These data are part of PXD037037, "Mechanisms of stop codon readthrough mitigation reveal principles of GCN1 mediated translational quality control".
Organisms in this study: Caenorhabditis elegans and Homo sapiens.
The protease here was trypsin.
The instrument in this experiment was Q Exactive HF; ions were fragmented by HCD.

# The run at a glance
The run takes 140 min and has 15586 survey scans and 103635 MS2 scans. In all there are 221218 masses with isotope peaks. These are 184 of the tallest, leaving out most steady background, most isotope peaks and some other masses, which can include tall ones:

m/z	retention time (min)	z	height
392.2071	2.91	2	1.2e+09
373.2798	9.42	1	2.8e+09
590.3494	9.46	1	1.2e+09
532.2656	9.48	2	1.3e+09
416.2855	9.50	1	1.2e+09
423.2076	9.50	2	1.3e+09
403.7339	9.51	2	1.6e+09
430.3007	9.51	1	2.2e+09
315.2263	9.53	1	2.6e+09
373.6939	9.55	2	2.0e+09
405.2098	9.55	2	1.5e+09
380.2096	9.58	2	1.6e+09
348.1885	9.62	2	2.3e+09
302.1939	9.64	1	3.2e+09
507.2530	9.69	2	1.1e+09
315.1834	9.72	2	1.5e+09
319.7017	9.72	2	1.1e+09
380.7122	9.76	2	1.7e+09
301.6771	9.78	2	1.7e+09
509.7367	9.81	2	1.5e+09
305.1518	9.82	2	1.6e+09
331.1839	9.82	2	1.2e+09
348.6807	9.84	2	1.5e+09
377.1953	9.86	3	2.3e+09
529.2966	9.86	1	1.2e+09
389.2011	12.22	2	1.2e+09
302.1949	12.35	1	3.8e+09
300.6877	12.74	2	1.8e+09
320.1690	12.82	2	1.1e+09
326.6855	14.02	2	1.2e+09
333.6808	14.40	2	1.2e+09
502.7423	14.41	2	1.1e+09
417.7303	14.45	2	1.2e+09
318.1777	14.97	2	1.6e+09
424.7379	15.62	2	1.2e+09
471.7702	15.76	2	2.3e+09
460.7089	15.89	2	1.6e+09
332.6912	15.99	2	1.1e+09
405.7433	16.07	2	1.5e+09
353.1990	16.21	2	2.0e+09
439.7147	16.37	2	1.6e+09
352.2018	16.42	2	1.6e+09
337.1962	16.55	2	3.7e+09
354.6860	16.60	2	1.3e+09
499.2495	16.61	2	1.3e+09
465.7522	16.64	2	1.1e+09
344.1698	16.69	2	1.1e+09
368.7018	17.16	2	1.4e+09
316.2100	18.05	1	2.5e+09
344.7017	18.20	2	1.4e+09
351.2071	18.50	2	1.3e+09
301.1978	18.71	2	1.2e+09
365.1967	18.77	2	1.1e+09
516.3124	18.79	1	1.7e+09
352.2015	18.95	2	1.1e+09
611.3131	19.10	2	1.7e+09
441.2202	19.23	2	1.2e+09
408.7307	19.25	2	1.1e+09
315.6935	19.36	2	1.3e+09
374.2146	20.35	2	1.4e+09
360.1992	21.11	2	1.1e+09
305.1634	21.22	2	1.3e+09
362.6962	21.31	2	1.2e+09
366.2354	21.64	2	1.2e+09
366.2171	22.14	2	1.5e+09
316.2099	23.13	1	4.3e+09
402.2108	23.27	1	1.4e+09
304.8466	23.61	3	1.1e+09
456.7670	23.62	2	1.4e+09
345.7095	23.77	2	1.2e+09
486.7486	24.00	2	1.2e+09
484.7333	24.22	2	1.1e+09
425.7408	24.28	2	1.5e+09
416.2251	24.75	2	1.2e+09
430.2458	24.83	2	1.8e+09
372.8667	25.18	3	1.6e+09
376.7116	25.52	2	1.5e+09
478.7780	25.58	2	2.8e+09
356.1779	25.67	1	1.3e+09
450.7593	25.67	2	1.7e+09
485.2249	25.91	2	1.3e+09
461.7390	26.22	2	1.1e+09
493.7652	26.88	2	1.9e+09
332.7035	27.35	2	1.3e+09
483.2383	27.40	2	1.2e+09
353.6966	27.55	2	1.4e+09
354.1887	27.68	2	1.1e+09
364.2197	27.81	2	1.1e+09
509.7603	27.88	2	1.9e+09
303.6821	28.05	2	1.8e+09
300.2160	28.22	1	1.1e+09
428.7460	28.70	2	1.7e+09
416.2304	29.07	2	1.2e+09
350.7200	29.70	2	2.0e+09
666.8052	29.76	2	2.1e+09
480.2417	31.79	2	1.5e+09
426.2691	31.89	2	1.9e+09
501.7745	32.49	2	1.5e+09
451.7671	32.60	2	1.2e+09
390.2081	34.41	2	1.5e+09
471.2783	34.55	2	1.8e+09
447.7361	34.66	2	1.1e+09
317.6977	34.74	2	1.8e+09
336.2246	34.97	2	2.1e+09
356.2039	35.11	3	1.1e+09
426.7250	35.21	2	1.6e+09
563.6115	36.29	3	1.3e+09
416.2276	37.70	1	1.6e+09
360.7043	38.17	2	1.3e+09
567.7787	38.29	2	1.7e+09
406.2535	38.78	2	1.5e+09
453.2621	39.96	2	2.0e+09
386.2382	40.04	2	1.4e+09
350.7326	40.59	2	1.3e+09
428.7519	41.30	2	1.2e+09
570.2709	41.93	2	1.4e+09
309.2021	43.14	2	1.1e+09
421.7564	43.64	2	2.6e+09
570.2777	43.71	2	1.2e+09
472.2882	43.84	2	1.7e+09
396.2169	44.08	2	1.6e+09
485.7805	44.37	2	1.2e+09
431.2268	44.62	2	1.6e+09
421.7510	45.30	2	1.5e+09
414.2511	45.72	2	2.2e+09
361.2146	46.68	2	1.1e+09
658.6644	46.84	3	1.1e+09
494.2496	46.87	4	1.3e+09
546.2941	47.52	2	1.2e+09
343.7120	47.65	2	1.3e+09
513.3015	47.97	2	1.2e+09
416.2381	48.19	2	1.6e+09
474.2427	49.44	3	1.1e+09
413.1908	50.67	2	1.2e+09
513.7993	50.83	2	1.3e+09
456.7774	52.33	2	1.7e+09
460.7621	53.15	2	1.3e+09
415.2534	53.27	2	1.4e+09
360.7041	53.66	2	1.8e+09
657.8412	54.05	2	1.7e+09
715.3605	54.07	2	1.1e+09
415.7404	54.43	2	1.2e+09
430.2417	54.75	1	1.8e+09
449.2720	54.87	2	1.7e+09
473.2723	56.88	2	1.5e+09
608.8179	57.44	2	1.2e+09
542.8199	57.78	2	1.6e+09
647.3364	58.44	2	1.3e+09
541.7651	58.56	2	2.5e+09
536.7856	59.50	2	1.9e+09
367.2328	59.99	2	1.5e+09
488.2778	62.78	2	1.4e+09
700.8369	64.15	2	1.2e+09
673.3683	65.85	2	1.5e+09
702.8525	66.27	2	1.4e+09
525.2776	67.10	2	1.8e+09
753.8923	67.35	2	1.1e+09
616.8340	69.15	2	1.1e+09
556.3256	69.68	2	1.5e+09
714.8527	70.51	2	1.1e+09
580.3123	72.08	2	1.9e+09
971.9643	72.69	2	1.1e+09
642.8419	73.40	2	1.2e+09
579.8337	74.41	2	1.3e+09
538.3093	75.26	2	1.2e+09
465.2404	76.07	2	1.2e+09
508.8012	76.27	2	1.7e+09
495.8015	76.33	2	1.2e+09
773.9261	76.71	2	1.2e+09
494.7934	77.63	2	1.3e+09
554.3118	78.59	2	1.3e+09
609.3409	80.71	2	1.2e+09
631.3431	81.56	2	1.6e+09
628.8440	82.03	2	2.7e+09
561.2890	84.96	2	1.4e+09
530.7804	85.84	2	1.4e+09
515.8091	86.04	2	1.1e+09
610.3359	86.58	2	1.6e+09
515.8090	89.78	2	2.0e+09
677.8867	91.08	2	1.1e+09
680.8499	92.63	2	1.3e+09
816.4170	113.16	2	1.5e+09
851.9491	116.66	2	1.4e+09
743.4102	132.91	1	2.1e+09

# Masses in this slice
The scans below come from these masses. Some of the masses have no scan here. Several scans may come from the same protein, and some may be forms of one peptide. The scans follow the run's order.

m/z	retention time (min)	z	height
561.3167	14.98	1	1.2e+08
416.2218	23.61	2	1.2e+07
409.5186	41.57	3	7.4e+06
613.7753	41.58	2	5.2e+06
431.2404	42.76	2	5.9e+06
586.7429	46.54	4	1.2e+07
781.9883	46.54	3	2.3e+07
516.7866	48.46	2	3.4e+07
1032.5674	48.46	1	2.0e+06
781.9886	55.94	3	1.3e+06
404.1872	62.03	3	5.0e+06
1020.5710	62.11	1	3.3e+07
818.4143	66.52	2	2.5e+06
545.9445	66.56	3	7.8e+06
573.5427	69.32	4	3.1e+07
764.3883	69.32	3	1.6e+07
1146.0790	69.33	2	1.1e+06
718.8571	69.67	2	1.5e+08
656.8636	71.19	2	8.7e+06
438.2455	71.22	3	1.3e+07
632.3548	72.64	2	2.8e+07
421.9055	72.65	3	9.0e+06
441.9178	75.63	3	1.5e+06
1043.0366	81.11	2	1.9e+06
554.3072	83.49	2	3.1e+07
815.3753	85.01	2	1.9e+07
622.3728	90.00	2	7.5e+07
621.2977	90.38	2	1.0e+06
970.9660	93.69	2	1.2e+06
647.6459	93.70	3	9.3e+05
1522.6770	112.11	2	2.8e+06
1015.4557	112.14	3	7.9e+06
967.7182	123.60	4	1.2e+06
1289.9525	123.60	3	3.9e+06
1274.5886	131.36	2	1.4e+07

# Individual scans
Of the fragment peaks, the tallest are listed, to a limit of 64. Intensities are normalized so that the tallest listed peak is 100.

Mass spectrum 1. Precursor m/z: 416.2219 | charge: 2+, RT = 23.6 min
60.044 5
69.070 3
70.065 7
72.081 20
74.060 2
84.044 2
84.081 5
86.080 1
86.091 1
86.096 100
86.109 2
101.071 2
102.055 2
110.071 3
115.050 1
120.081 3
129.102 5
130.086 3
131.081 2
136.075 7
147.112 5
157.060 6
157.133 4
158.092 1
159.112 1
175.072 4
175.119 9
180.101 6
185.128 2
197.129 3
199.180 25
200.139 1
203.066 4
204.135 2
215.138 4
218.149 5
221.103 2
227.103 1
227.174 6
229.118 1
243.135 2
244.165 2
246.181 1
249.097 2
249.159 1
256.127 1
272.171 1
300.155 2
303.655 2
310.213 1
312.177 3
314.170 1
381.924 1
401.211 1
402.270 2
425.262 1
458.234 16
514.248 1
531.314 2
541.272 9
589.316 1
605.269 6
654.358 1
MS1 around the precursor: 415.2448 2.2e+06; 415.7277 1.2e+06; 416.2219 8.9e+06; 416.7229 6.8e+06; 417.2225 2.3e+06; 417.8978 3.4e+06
Sequence: ILM[Oxidation]GPER
Certainty: 90%
Source protein: ATP-dependent zinc metalloprotease YME1L1 (YME1L1, Q96TA2, Homo sapiens)
Assigned peaks:
70.07 → P immonium
84.04 → E-H2O immonium
86.10 → L/I immonium
102.06 → E immonium
158.09 → y1-NH3
175.12 → y1
199.18 → a2
227.10 → internal-PE
227.17 → b2
310.21 → b3-CH4SO
401.21 → y3
458.23 → y4
541.27 → y5-CH4SO
605.27 → y5
654.36 → y6-CH4SO

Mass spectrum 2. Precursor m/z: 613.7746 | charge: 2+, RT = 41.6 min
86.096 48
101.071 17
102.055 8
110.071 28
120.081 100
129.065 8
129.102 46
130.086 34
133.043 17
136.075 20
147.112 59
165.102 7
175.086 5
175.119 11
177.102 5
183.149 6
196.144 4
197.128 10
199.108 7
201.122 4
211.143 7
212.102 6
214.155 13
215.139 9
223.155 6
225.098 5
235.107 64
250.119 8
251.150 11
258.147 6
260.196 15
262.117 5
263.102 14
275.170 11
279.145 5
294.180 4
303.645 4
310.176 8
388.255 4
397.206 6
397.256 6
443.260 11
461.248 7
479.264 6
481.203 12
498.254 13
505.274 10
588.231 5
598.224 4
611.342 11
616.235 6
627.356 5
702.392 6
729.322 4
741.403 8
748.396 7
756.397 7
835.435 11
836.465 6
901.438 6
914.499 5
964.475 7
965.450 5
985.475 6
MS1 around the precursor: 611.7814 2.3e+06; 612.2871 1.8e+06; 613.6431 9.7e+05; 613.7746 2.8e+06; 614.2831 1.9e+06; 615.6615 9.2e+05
Sequence: GGFC[Carbamidomethyl]NFM[Oxidation]HLK
Certainty: 90%
Source protein: Splicing factor U2AF 35 kDa subunit (U2AF1, Q01081, Homo sapiens)
Assigned peaks:
86.10 → L/I immonium
110.07 → H immonium
120.08 → F immonium
129.10 → y1-H2O
130.09 → y1-NH3
133.04 → C(cam) immonium
147.11 → y1
260.20 → y2
262.12 → b3
397.26 → y3
627.36 → y5-CH4SO
741.40 → y6-CH4SO
901.44 → y7-CH4SO
Likely interfering peptide: DFESHITSYK [z=2] - b2 263.10, y2 310.18, y3 397.21, y4 498.25, y5 611.34, b5 616.24, b6 729.32, y6 748.40, y7 835.44, y8 964.48

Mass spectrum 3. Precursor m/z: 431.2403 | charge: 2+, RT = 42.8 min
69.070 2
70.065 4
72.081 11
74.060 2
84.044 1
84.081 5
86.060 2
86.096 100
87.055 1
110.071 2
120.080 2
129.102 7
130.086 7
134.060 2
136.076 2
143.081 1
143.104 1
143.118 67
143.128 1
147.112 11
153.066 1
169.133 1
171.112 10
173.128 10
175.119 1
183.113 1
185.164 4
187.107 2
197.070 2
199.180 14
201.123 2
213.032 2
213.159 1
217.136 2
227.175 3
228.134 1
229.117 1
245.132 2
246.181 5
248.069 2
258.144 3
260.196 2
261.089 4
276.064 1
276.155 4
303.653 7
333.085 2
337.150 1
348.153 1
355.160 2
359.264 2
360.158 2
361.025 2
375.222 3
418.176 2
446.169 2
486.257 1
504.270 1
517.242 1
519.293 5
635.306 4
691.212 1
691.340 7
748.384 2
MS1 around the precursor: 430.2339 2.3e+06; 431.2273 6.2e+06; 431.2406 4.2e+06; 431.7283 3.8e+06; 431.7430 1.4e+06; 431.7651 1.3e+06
Sequence: ILMEVEK
Certainty: 99%
Source protein: Putative RNA-binding protein Luc7-like 1 (LUC7L, Q9NQ29, Homo sapiens)
Assigned peaks:
72.08 → V immonium
84.04 → E-H2O immonium
84.08 → K-NH3 immonium
86.10 → L/I immonium
129.10 → y1-H2O
130.09 → y1-NH3
147.11 → y1
199.18 → a2
201.12 → internal-EV-CO
217.14 → internal-LM-CO
227.18 → b2
229.12 → internal-EV
245.13 → internal-LM
258.14 → y2-H2O
261.09 → internal-ME
276.16 → y2
360.16 → internal-MEV
375.22 → y3
486.26 → y4-H2O
504.27 → y4
635.31 → y5
748.38 → y6
Likely interfering peptide: GLGDC[Carbamidomethyl]LVK [z=2] - b2 171.11, b3 228.13, y2 246.18, y3 359.26, y4 519.29, y6 691.34

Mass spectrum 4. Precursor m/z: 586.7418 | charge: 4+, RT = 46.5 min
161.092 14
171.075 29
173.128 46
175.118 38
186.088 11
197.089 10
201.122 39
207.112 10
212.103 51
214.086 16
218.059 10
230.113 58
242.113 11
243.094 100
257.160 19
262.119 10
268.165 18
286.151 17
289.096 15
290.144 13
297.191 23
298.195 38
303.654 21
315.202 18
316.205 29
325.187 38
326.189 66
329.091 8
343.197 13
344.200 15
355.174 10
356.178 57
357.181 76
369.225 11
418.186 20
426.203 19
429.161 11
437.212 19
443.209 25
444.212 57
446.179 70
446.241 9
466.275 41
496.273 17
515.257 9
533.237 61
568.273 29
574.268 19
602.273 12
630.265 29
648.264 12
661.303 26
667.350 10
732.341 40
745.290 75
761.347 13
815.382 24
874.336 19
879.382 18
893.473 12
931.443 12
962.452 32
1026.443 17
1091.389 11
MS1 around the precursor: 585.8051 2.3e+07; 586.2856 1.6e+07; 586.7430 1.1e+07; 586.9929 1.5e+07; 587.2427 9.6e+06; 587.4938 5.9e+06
Sequence: REC[Carbamidomethyl]PSDEC[Carbamidomethyl]GAGVFM[Oxidation]ASHFDR
Certainty: 99%
Source protein: Ubiquitin-ribosomal protein eS31 fusion protein (RPS27A, P62979, Homo sapiens)
Assigned peaks:
175.12 → y1
186.09 → internal-GAG
286.15 → b2
289.10 → internal-C[Carbamidomethyl]GA
290.14 → y2
418.19 → a3
429.16 → internal-PSDE
437.21 → y3
446.18 → b3
574.27 → y4
602.27 → a5
630.27 → b5
661.30 → y5
732.34 → y6
745.29 → b6
815.38 → y7-CH4SO
874.34 → b7
879.38 → y7
962.45 → y8-CH4SO
1026.44 → y8
1091.39 → b9

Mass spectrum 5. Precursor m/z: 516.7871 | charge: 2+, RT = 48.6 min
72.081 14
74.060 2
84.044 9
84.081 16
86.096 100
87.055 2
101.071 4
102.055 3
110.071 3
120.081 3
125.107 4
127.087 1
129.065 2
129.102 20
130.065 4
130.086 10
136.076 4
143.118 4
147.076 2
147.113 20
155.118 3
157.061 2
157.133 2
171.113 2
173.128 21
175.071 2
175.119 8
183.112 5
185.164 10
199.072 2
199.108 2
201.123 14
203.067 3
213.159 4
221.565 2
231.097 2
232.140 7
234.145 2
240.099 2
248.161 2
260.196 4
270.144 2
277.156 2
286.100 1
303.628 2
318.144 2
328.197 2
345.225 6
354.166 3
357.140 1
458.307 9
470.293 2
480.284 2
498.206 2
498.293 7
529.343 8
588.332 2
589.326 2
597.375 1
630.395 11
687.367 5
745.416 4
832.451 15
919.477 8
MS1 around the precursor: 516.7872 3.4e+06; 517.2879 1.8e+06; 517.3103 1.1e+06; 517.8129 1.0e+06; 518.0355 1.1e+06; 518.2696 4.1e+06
Sequence: LSSDTALLGR
Certainty: 99%
Source protein: ATP-binding cassette sub-family B member 10, mitochondrial (ABCB10, Q9NRK6, Homo sapiens)
Assigned peaks:
74.06 → T immonium
86.10 → L/I immonium
143.12 → internal-LG-CO
147.08 → internal-SS-CO
157.06 → internal-SS-H2O
171.11 → internal-LG
173.13 → a2
175.07 → internal-SS
175.12 → y1
183.11 → b2-H2O
201.12 → b2
203.07 → internal-SD
232.14 → y2
270.14 → b3-H2O
328.20 → y3-NH3
345.23 → y3
458.31 → y4
529.34 → y5
630.40 → y6
745.42 → y7
832.45 → y8
919.48 → y9

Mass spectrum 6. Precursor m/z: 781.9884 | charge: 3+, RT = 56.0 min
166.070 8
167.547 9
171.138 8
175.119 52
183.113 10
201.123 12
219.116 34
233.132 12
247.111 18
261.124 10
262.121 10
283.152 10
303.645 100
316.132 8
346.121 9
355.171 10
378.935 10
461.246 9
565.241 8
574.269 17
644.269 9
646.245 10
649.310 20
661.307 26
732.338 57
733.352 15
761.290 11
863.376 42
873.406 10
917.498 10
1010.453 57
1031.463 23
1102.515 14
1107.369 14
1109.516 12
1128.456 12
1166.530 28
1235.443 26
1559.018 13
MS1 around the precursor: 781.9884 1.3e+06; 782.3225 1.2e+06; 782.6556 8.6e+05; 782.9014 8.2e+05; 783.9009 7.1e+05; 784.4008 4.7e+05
Same neutral mass as scan 4, at another charge, but 9 min later. A modification may sit on another residue here, which would move the fragments between the two sites. Recurring here: that scan's y1, y4, y5 and y6.
Sequence: REC[Carbamidomethyl]P[Oxidation]SDEC[Carbamidomethyl]GAGVFMASHFDR
Certainty: 70%
Source protein: Ubiquitin-ribosomal protein eS31 fusion protein (RPS27A, P62979, Homo sapiens), if the peptide is right
Assigned peaks:
175.12 → y1
574.27 → y4
644.27 → y5-NH3
661.31 → y5
732.34 → y6
761.29 → b6
863.38 → y7
1010.45 → y8
1107.37 → b9
1109.52 → y9
1166.53 → y10
1235.44 → b11

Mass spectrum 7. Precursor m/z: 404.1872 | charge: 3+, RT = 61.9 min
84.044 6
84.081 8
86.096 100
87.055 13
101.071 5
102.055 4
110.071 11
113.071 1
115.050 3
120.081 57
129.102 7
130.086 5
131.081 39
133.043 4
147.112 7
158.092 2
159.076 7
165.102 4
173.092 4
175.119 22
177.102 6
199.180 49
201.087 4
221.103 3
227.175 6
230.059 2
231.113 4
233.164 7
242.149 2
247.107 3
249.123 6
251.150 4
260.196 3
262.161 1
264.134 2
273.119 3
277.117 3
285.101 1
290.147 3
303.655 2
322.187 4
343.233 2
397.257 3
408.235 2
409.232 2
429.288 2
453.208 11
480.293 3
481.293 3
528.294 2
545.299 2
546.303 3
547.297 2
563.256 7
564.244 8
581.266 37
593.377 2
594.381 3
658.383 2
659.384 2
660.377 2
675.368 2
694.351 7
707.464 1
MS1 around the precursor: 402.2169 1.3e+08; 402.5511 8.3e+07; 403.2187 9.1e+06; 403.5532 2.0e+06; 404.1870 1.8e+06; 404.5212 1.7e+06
Relative to scan 2, the neutral mass is about 15.99 Da lighter. Shared peaks include that scan's y1, y2 and y3.
Sequence: GGFC[Carbamidomethyl]NFMHLK
Certainty: 99%
Source protein: Splicing factor U2AF 35 kDa subunit (U2AF1, Q01081, Homo sapiens)
Assigned peaks:
84.08 → K-NH3 immonium
86.10 → L/I immonium
87.06 → a2
110.07 → H immonium
115.05 → b2
120.08 → F immonium
129.10 → y1-H2O
130.09 → y1-NH3
133.04 → C(cam) immonium
147.11 → y1
260.20 → y2
397.26 → y3
528.29 → y4
675.37 → y5

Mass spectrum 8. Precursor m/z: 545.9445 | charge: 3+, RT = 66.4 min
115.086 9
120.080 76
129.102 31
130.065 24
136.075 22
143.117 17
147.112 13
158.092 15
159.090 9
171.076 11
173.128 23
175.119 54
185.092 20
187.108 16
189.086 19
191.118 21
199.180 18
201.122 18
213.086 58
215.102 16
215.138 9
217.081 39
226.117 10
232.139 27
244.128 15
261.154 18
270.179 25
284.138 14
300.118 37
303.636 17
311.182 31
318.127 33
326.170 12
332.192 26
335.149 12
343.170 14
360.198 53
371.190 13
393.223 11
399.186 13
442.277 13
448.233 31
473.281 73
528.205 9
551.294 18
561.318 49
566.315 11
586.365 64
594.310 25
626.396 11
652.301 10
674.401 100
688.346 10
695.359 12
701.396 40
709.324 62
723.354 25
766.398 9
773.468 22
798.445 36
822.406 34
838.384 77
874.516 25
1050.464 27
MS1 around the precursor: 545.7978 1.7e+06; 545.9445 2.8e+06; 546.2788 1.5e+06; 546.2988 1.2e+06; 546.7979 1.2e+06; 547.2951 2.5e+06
Sequence: GPRPWEDPDLLQGR
Certainty: 99%
Source protein: Cytochrome c oxidase assembly protein COX16 homolog, mitochondrial (COX16, Q9P0S2, Homo sapiens)
Assigned peaks:
158.09 → y1-NH3
159.09 → W immonium
175.12 → y1
232.14 → y2
311.18 → b3
326.17 → internal-PDL
343.17 → y3-NH3
360.20 → y3
448.23 → y8-H2O++
473.28 → y4
528.21 → internal-PWED
566.32 → a5
586.37 → y5
594.31 → b5
695.36 → a6
701.40 → y6
723.35 → b6
798.45 → y7
838.38 → b7
1050.46 → b9

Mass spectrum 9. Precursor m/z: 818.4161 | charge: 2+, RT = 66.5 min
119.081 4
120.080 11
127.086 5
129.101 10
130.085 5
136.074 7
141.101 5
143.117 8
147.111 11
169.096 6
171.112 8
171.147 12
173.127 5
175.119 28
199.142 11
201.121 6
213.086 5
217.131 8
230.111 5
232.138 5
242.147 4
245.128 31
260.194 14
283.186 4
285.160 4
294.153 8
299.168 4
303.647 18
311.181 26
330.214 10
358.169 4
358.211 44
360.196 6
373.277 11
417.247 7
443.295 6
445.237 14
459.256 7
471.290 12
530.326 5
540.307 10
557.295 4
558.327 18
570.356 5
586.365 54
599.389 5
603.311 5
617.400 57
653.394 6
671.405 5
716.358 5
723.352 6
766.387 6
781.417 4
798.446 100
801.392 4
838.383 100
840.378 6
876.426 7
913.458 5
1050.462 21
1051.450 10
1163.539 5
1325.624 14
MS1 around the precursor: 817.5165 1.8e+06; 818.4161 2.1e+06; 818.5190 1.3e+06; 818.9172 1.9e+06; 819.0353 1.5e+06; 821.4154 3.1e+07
The same neutral mass as scan 8, in a different charge state and at about the same time. The peaks in common include scan 8's b6, b7, b9, y1, y2, y3, y5 and y7.
Sequence: GPRPWEDPDLLQGR
Certainty: 99%
Source protein: Cytochrome c oxidase assembly protein COX16 homolog, mitochondrial (COX16, Q9P0S2, Homo sapiens)
Assigned peaks:
127.09 → a2
175.12 → y1
213.09 → internal-DP
232.14 → y2
242.15 → internal-LQ
283.19 → a3
294.15 → b3-NH3
299.17 → internal-LQG
311.18 → b3
360.20 → y3
586.37 → y5
723.35 → b6
781.42 → y7-NH3
798.45 → y7
838.38 → b7
913.46 → y8
1050.46 → b9
1163.54 → b10
1325.62 → y11

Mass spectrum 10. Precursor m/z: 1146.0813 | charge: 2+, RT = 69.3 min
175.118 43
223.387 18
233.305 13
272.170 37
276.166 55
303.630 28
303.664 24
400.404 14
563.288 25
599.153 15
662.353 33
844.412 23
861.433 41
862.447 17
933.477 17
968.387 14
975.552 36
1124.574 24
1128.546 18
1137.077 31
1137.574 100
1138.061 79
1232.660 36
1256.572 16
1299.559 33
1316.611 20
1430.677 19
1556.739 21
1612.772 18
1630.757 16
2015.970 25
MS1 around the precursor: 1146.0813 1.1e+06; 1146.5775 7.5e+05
Sequence: GPTLGHVSLLPENDRWNETR
Certainty: 90%
Source protein: ATP-dependent zinc metalloprotease YME1L1 (YME1L1, Q96TA2, Homo sapiens)
Assigned peaks:
175.12 → y1
276.17 → y2
563.29 → b6
662.35 → b7
844.41 → y6-NH3
861.43 → y6
933.48 → y15++
975.55 → b10
1137.08 → prec-H2O++
1137.57 → prec-NH3++
1299.56 → y10-NH3
1316.61 → y10
1612.77 → y13-NH3
2015.97 → b18

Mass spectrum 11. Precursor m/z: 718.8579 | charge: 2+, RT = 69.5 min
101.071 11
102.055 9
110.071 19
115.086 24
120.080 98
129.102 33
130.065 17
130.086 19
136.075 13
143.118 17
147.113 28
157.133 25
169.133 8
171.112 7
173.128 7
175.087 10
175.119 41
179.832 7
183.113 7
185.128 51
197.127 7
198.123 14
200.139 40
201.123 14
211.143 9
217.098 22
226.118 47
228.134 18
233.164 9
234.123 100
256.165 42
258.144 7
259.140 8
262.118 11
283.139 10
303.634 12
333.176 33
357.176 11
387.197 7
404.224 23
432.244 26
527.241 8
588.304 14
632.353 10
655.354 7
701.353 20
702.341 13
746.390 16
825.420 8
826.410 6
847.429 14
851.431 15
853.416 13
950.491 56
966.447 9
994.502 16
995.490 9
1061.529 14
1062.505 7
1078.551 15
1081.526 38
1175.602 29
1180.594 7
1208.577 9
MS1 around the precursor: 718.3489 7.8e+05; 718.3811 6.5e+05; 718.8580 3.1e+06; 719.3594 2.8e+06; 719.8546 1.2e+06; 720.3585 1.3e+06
Sequence: NFPQGFNTVVGEK
Certainty: 99%
Source protein: ATP-binding cassette sub-family B member 10, mitochondrial (ABCB10, Q9NRK6, Homo sapiens)
Assigned peaks:
101.07 → Q immonium
102.06 → E immonium
120.08 → F immonium
129.10 → y1-H2O
130.09 → y1-NH3
147.11 → y1
234.12 → a2
256.17 → internal-VVG
258.14 → y2-H2O
262.12 → b2
283.14 → internal-PQG
333.18 → y3
432.24 → y4
588.30 → y11++
950.49 → y9
1061.53 → y10-NH3
1078.55 → y10
1175.60 → y11

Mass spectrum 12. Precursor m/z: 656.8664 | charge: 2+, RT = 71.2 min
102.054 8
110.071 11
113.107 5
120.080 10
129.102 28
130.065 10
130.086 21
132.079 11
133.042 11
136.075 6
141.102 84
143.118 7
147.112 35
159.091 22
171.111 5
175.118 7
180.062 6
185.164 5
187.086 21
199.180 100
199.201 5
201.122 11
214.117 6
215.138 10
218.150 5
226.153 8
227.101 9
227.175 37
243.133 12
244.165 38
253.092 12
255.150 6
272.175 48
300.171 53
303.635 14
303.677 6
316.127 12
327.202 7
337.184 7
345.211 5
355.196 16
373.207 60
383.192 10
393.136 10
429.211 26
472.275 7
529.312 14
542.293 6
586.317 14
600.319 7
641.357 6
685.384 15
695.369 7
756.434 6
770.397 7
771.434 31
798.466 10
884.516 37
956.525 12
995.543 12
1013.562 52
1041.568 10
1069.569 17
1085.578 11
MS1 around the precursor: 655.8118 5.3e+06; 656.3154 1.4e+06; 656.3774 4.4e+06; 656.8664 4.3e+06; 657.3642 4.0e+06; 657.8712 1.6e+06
Sequence: LWELLEREPK
Certainty: 99%
Source protein: ATP-binding cassette sub-family B member 10, mitochondrial (ABCB10, Q9NRK6, Homo sapiens)
Assigned peaks:
102.05 → E immonium
129.10 → y1-H2O
130.09 → y1-NH3
147.11 → y1
159.09 → W immonium
199.18 → internal-LL-CO
215.14 → internal-EL-CO
226.15 → y2-H2O
227.10 → internal-EP
227.18 → internal-LL
243.13 → internal-EL
244.17 → y2
272.18 → a2
300.17 → b2
316.13 → internal-WE
355.20 → y3-H2O
373.21 → y3
429.21 → b3
529.31 → y4
542.29 → b4
600.32 → y9++
771.43 → y6
884.52 → y7
995.54 → y8-H2O
1013.56 → y8
1041.57 → a8
1069.57 → b8

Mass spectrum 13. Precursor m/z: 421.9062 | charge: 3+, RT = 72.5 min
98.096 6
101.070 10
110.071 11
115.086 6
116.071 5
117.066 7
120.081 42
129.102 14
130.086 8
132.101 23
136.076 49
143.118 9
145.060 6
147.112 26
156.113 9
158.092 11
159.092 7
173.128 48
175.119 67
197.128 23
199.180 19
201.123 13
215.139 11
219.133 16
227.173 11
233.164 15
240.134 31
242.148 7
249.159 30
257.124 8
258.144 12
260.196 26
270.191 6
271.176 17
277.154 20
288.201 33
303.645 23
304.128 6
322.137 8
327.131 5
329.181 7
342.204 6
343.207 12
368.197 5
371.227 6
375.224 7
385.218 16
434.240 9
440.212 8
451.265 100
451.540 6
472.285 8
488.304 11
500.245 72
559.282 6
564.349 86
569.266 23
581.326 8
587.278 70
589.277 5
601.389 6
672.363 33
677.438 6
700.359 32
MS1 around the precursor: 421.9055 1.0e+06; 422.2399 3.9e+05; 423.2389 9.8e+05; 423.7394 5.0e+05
Sequence: RLDDSLLYLR
Certainty: 99%
Source protein: Large ribosomal subunit protein bL19m (MRPL19, P49406, Homo sapiens)
Assigned peaks:
136.08 → Y immonium
158.09 → y1-NH3
173.13 → internal-SL-CO
175.12 → y1
199.18 → internal-LL-CO
201.12 → internal-SL
227.17 → internal-LL
249.16 → internal-LY-CO
270.19 → b2
271.18 → y2-NH3
277.15 → internal-LY
288.20 → y2
385.22 → b3
434.24 → y3-NH3
451.27 → y3
500.25 → b4
559.28 → a5
564.35 → y4
569.27 → b5-H2O
587.28 → b5
672.36 → a6
677.44 → y5
700.36 → b6

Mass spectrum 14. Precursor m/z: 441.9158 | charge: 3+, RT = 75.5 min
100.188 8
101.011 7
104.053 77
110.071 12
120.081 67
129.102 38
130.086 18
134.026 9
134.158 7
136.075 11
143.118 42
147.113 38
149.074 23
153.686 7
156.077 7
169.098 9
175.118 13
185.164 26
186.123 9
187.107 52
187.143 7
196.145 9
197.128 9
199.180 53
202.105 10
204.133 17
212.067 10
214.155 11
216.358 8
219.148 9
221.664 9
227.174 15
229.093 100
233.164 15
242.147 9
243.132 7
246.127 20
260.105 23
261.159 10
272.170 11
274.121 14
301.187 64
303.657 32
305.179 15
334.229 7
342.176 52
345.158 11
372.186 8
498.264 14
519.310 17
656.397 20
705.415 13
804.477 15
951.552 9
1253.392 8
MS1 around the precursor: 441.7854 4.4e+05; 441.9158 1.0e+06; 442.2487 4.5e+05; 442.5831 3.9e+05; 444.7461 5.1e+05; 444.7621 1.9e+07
Sequence: MQIFVK[Carboxymethyl]TLTGK
Certainty: 75%
Source protein: Ubiquitin-ribosomal protein eS31 fusion protein (RPS27A, P62979, Homo sapiens) (or a close relative), if the peptide is right
Assigned peaks:
104.05 → M immonium
120.08 → F immonium
129.10 → y1-H2O
130.09 → y1-NH3
147.11 → y1
186.12 → y2-H2O
187.11 → y2-NH3
204.13 → y2
260.11 → b2
305.18 → y3
519.31 → y5
705.42 → y6
804.48 → y7
951.55 → y8

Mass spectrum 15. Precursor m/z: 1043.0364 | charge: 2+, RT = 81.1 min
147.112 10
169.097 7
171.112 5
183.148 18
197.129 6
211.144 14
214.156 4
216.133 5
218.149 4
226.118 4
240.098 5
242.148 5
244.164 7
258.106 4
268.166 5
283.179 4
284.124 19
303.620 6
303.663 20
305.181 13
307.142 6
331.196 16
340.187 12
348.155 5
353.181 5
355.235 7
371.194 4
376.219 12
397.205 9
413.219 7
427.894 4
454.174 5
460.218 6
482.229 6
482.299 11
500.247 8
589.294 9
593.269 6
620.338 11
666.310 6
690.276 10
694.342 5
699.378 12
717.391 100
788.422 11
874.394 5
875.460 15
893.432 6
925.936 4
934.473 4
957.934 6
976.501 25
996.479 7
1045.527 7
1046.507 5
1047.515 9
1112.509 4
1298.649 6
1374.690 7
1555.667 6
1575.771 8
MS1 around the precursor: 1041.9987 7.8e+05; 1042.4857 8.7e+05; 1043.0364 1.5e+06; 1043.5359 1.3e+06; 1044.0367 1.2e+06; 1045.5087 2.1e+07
Sequence: PLEGLSNGNNITSAPPFASAK
Certainty: 99%
Source protein: Nuclear pore complex protein Nup50 (NUP50, Q9UKX7, Homo sapiens)
Assigned peaks:
147.11 → y1
169.10 → internal-AP
171.11 → internal-GL
183.15 → a2
211.14 → b2
218.15 → y2
305.18 → y3
340.19 → b3
353.18 → internal-SAPP
376.22 → y4
397.21 → b4
413.22 → internal-APPF
500.25 → internal-PPFAS
620.34 → y6
694.34 → b7-NH3
699.38 → y7-H2O
717.39 → y7
788.42 → y8
875.46 → y9
976.50 → y10
996.48 → b10
1374.69 → y14
1575.77 → y16

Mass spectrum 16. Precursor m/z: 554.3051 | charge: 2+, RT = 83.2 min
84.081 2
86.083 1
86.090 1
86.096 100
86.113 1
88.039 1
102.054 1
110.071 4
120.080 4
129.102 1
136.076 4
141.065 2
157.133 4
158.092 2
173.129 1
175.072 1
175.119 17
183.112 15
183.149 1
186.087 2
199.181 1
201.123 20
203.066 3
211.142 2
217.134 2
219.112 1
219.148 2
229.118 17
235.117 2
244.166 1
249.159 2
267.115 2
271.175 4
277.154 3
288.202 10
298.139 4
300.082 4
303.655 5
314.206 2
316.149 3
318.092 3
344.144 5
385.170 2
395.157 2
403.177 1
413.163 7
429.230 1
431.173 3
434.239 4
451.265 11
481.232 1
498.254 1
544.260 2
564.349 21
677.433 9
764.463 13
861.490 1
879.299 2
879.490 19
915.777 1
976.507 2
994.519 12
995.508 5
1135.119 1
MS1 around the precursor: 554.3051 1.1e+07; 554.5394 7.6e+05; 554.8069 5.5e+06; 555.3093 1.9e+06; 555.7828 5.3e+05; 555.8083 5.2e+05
Relative to scan 13, the neutral mass is about 156.10 Da lighter. The peaks in common include that scan's y1, y2, y3, y4 and y5. Shifted by that mass: that scan's b3 to 229.12 (b2 here), b4 to 344.14 (b3 here), b5 to 431.17 (b4 here), b6 to 544.26 (b5 here).
Sequence: LDDSLLYLR
Certainty: 99%
Source protein: Large ribosomal subunit protein bL19m (MRPL19, P49406, Homo sapiens)
Assigned peaks:
86.10 → L/I immonium
88.04 → D immonium
136.08 → Y immonium
158.09 → y1-NH3
175.07 → internal-DS-CO
175.12 → y1
201.12 → a2
203.07 → internal-DS
229.12 → b2
249.16 → internal-LY-CO
271.18 → y2-NH3
277.15 → internal-LY
288.20 → y2
300.08 → internal-DDS-H2O
314.21 → internal-SLL
316.15 → a3
318.09 → internal-DDS
344.14 → b3
413.16 → b4-H2O
429.23 → internal-DSLL
431.17 → b4
434.24 → y3-NH3
451.27 → y3
544.26 → b5
564.35 → y4
677.43 → y5
764.46 → y6
879.49 → y7
976.51 → y8-H2O
994.52 → y8

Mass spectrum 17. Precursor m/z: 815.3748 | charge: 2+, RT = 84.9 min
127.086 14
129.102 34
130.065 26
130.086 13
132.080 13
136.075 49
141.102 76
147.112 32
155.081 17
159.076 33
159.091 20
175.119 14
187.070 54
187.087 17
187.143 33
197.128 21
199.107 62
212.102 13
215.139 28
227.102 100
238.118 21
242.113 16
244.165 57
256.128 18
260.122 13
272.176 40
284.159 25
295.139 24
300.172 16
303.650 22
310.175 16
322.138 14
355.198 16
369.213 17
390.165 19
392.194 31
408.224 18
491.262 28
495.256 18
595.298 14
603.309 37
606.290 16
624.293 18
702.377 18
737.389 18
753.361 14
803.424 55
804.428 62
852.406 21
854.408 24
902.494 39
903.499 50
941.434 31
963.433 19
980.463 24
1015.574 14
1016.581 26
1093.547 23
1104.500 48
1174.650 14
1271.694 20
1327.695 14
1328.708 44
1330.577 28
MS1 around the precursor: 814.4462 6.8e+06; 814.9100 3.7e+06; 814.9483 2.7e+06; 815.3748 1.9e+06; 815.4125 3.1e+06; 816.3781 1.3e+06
Sequence: DALPEYSTFDVNMK
Certainty: 99%
Source protein: Large ribosomal subunit protein bL19m (MRPL19, P49406, Homo sapiens)
Assigned peaks:
129.10 → y1-H2O
130.09 → y1-NH3
136.08 → Y immonium
147.11 → y1
159.08 → a2
187.07 → b2
390.17 → internal-PEY
392.19 → y3
491.26 → y4
606.29 → y5
753.36 → y6
854.41 → y7
941.43 → y8
1104.50 → y9

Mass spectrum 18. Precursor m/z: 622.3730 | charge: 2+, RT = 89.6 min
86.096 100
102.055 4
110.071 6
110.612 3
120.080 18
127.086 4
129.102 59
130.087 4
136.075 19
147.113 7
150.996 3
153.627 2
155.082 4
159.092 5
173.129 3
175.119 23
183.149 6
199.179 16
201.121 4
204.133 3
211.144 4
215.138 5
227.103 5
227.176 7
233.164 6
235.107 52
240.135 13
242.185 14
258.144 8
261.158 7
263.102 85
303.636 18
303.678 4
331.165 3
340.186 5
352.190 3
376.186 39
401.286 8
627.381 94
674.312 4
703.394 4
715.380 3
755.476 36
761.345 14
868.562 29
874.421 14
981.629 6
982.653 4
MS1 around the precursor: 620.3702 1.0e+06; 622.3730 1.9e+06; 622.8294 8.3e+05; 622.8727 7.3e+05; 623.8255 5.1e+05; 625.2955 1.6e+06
Sequence: DFLLKPELLR
Certainty: 85%
Other contenders: DFLLKPEILR [15%]
I/L variants: identical fragment masses.
Source protein: Spliceosome RNA helicase DDX39B (DDX39B, Q13838, Homo sapiens) (or a close relative)
Assigned peaks for the leading candidate:
86.10 → L/I immonium
102.06 → E immonium
120.08 → F immonium
175.12 → y1
199.18 → internal-LL-CO
227.10 → internal-PE
227.18 → internal-LL
233.16 → internal-FL-CO
235.11 → a2
242.19 → internal-LK
261.16 → internal-FL
263.10 → b2
340.19 → internal-PEL
376.19 → b3
401.29 → y3
627.38 → y5
755.48 → y6
868.56 → y7

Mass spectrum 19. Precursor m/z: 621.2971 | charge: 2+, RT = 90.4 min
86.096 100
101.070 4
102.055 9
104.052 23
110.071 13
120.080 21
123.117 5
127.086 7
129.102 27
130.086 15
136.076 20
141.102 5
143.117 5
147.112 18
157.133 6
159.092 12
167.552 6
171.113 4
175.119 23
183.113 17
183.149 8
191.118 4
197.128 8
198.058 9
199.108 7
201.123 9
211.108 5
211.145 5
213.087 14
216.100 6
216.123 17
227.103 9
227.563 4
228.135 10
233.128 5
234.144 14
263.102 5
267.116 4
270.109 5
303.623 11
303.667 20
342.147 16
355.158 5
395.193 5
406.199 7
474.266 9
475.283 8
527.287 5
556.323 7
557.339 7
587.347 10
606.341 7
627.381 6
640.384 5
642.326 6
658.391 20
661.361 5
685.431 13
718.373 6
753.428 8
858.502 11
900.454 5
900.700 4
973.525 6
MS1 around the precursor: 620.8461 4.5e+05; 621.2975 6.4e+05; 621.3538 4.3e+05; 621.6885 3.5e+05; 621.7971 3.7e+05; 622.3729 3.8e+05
Sequence: [Gln->pyro-Glu]-QVMM[Oxidation]FSATLSK
Certainty: 99%
Source protein: Spliceosome RNA helicase DDX39B (DDX39B, Q13838, Homo sapiens)
Assigned peaks:
86.10 → L/I immonium
101.07 → Q immonium
104.05 → M immonium
120.08 → F immonium
129.10 → y1-H2O
130.09 → y1-NH3
147.11 → y1
183.11 → a2
211.11 → b2
234.14 → y2
342.15 → b3
606.34 → y6
753.43 → y7
900.45 → y8
Likely interfering peptide: LGPDSLALALDR [z=2] - b2 171.11, y1 175.12, y4 474.27, y5 587.35, y6 658.39, y8 858.50, y9 973.53

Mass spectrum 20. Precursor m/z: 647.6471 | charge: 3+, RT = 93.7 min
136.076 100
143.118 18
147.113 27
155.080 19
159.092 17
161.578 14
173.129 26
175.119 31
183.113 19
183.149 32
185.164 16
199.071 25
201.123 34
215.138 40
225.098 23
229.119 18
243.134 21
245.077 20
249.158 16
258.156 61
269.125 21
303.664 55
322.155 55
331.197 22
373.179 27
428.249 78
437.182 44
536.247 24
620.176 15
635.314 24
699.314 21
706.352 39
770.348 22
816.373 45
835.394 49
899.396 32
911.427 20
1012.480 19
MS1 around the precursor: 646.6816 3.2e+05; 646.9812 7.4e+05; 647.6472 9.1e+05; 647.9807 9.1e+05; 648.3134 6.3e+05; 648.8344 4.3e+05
Sequence: LSEEASQALIEAYVDM[Oxidation]R
Certainty: 99%
Source protein: DNA replication licensing factor MCM4 (MCM4, P33991, Homo sapiens)
Assigned peaks:
136.08 → Y immonium
161.58 → y2++
173.13 → a2
175.12 → y1
183.11 → b2-H2O
201.12 → b2
215.14 → internal-IE-CO
243.13 → internal-IE
258.16 → y2-CH4SO
322.16 → y2
437.18 → y3
536.25 → y4
635.31 → y5-CH4SO
699.31 → y5
706.35 → y12++
770.35 → y6
816.37 → b8
835.39 → y7-CH4SO
899.40 → y7
1012.48 → y8

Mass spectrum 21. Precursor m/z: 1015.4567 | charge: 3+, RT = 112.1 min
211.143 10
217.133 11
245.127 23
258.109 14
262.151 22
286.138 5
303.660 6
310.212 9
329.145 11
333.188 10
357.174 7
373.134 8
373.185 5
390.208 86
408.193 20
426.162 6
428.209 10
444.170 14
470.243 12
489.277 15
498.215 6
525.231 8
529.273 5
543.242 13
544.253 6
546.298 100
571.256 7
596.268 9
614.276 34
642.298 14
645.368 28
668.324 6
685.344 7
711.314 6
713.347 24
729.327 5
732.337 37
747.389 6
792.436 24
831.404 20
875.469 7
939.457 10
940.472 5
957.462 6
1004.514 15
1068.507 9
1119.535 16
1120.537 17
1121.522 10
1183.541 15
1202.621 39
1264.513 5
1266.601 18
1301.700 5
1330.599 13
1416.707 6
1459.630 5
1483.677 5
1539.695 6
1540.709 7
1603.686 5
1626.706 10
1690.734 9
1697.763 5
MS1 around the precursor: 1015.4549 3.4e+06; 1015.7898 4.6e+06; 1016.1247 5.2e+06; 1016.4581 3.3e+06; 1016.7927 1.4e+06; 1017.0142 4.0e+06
Sequence: AVAGEADVPFYYASGSEFDEM[Oxidation]FVGVGASR
Certainty: 95%
Source protein: ATP-dependent zinc metalloprotease YME1L1 (YME1L1, Q96TA2, Homo sapiens)
Assigned peaks:
245.13 → y2-NH3
258.11 → internal-AGE
262.15 → y2
286.14 → internal-ADV
329.15 → internal-AGEA
333.19 → y3
357.17 → internal-VAGE
373.13 → internal-GEAD
373.19 → y4-NH3
390.21 → y4
408.19 → internal-PFY
428.21 → b5
470.24 → y9++
489.28 → y5
529.27 → y6-NH3
546.30 → y6
571.26 → internal-PFYY
596.27 → b7-H2O
614.28 → b7
645.37 → y7
713.35 → b8
729.33 → internal-PFYYAS
792.44 → y8
875.47 → y9-CH4SO
939.46 → y9
957.46 → b10
1004.51 → y10-CH4SO
1068.51 → y10
1119.54 → y11-CH4SO
1120.54 → b11
1183.54 → y11
1266.60 → y12-CH4SO
1330.60 → y12
1459.63 → y13
1539.70 → y15-CH4SO
1540.71 → y15-CH4SO isotope
1603.69 → y15
1690.73 → y16
1697.76 → y17-CH4SO

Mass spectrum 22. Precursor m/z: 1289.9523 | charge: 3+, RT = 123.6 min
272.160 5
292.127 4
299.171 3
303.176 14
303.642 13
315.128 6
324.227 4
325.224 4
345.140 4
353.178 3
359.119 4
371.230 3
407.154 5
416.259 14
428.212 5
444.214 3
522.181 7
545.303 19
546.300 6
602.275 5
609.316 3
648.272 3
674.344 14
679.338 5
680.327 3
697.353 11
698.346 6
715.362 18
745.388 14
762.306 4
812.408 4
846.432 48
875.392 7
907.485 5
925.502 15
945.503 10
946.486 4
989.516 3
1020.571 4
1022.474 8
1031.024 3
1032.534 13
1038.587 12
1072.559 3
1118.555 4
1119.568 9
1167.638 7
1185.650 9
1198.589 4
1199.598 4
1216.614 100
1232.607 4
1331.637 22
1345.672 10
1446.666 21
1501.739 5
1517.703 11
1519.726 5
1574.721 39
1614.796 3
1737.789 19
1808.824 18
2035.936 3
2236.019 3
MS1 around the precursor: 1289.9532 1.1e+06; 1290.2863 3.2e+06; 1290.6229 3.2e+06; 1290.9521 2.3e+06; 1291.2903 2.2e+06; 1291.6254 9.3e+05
Sequence: IGTVSQEPILFSC[Carbamidomethyl]SIAENIAYGADDPSSVTAEEIQR
Certainty: 99%
Source protein: ATP-binding cassette sub-family B member 10, mitochondrial (ABCB10, Q9NRK6, Homo sapiens)
Assigned peaks:
272.16 → b3
292.13 → internal-AYG
299.17 → internal-NIA
303.18 → y2
315.13 → internal-AEN
324.23 → internal-PIL
345.14 → internal-SQE
359.12 → internal-GADD
371.23 → b4
407.15 → internal-YGAD
416.26 → y3
428.21 → internal-IAEN
545.30 → y4
674.34 → y5
697.35 → b7-H2O
698.35 → b7-NH3
715.36 → b7
745.39 → y6
812.41 → b8
846.43 → y7
907.49 → b9-H2O
925.50 → b9
945.50 → y8
1020.57 → b10-H2O
1032.53 → y9
1038.59 → b10
1119.57 → y10
1167.64 → b11-H2O
1185.65 → b11
1198.59 → y11-H2O
1199.60 → y11-NH3
1216.61 → y11
1331.64 → y12
1446.67 → y13
1501.74 → b14-H2O
1517.70 → y14
1519.73 → b14
1574.72 → y15
1614.80 → b15-H2O
1737.79 → y16
1808.82 → y17
2035.94 → y19
2236.02 → y21

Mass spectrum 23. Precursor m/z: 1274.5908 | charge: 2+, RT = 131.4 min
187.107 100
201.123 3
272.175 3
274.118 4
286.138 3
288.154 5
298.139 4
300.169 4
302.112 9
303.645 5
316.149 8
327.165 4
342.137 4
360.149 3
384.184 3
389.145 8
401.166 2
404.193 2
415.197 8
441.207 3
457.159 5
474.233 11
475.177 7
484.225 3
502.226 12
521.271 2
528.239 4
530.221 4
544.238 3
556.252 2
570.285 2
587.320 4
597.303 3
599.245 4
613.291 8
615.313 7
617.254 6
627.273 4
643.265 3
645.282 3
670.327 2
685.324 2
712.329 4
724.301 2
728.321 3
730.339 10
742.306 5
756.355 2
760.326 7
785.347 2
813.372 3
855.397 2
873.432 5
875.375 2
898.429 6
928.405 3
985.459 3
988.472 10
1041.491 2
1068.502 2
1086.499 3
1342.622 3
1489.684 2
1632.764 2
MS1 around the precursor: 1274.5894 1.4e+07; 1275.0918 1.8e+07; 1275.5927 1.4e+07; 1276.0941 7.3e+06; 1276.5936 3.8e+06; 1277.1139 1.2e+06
Sequence: LSYPSHSSADIN[Deamidated]SSLPPM[Oxidation]STFHR
Certainty: 30%
Other contenders: LSYPSHSSADINSSLPPM[Oxidation]STFHR picked at isotope +1 [20%]; SLSAYPVGEEAAEDGRSSHHRHR [10%]
Source protein: Transcription factor 4 (TCF4, P15884, Homo sapiens), if the peptide is right
Assigned peaks for the leading candidate:
201.12 → b2
685.32 → b6
988.47 → y8

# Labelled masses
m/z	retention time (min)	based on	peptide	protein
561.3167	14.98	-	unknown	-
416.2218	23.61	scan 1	ILM[Oxidation]GPER	YME1L1
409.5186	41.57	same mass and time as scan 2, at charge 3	GGFC[Carbamidomethyl]NFM[Oxidation]HLK	U2AF1
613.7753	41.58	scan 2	GGFC[Carbamidomethyl]NFM[Oxidation]HLK	U2AF1
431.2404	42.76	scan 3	ILMEVEK	LUC7L
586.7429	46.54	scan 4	REC[Carbamidomethyl]PSDEC[Carbamidomethyl]GAGVFM[Oxidation]ASHFDR	RPS27A
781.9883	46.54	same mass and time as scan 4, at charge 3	REC[Carbamidomethyl]PSDEC[Carbamidomethyl]GAGVFM[Oxidation]ASHFDR	RPS27A
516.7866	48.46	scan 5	LSSDTALLGR	ABCB10
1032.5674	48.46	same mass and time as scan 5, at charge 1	LSSDTALLGR	ABCB10
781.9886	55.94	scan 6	REC[Carbamidomethyl]P[Oxidation]SDEC[Carbamidomethyl]GAGVFMASHFDR (uncertain)	RPS27A, if the peptide is right
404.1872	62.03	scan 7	GGFC[Carbamidomethyl]NFMHLK	U2AF1
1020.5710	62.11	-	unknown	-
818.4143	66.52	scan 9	GPRPWEDPDLLQGR	COX16
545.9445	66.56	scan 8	GPRPWEDPDLLQGR	COX16
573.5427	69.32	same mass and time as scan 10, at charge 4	GPTLGHVSLLPENDRWNETR	YME1L1
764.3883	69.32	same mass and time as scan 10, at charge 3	GPTLGHVSLLPENDRWNETR	YME1L1
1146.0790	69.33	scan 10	GPTLGHVSLLPENDRWNETR	YME1L1
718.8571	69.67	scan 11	NFPQGFNTVVGEK	ABCB10
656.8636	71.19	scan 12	LWELLEREPK	ABCB10
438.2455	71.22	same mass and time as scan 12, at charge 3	LWELLEREPK	ABCB10
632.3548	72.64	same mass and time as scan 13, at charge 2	RLDDSLLYLR	MRPL19
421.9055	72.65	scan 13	RLDDSLLYLR	MRPL19
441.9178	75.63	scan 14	MQIFVK[Carboxymethyl]TLTGK (uncertain)	RPS27A (or a close relative), if the peptide is right
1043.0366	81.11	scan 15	PLEGLSNGNNITSAPPFASAK	NUP50
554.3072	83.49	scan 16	LDDSLLYLR	MRPL19
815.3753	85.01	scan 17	DALPEYSTFDVNMK	MRPL19
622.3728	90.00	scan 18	DFLLKPELLR	DDX39B (or a close relative)
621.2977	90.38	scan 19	[Gln->pyro-Glu]-QVMM[Oxidation]FSATLSK	DDX39B
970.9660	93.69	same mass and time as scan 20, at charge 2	LSEEASQALIEAYVDM[Oxidation]R	MCM4
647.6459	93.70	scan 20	LSEEASQALIEAYVDM[Oxidation]R	MCM4
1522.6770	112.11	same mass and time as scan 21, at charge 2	AVAGEADVPFYYASGSEFDEM[Oxidation]FVGVGASR	YME1L1
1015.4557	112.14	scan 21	AVAGEADVPFYYASGSEFDEM[Oxidation]FVGVGASR	YME1L1
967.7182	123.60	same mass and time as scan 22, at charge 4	IGTVSQEPILFSC[Carbamidomethyl]SIAENIAYGADDPSSVTAEEIQR	ABCB10
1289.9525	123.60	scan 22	IGTVSQEPILFSC[Carbamidomethyl]SIAENIAYGADDPSSVTAEEIQR	ABCB10
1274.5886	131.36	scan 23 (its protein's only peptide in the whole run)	LSYPSHSSADIN[Deamidated]SSLPPM[Oxidation]STFHR (only a guess)	TCF4, if the peptide is right (rests on one peptide)

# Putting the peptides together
- Scans 1, 10 and 21: 3 peptides of ATP-dependent zinc metalloprotease YME1L1 (YME1L1, Q96TA2, Homo sapiens). These scans cover residues 391-419, 577-583 and 625-644 of its 773 residues.
- Scans 5, 11, 12 and 22: 4 peptides of ATP-binding cassette sub-family B member 10, mitochondrial (ABCB10, Q9NRK6, Homo sapiens). These scans cover residues 275-284, 465-474, 570-605 and 618-630 of its 738 residues.
- Scans 13, 16 and 17: 3 peptides of Large ribosomal subunit protein bL19m (MRPL19, P49406, Homo sapiens). These scans cover residues 182-205 of its 292 residues.
- Scans 18 and 19: 2 peptides of Spliceosome RNA helicase DDX39B (DDX39B, Q13838, Homo sapiens). These scans cover residues 49-58 and 223-233 of its 428 residues. 1 of the peptides could also come from a close relative.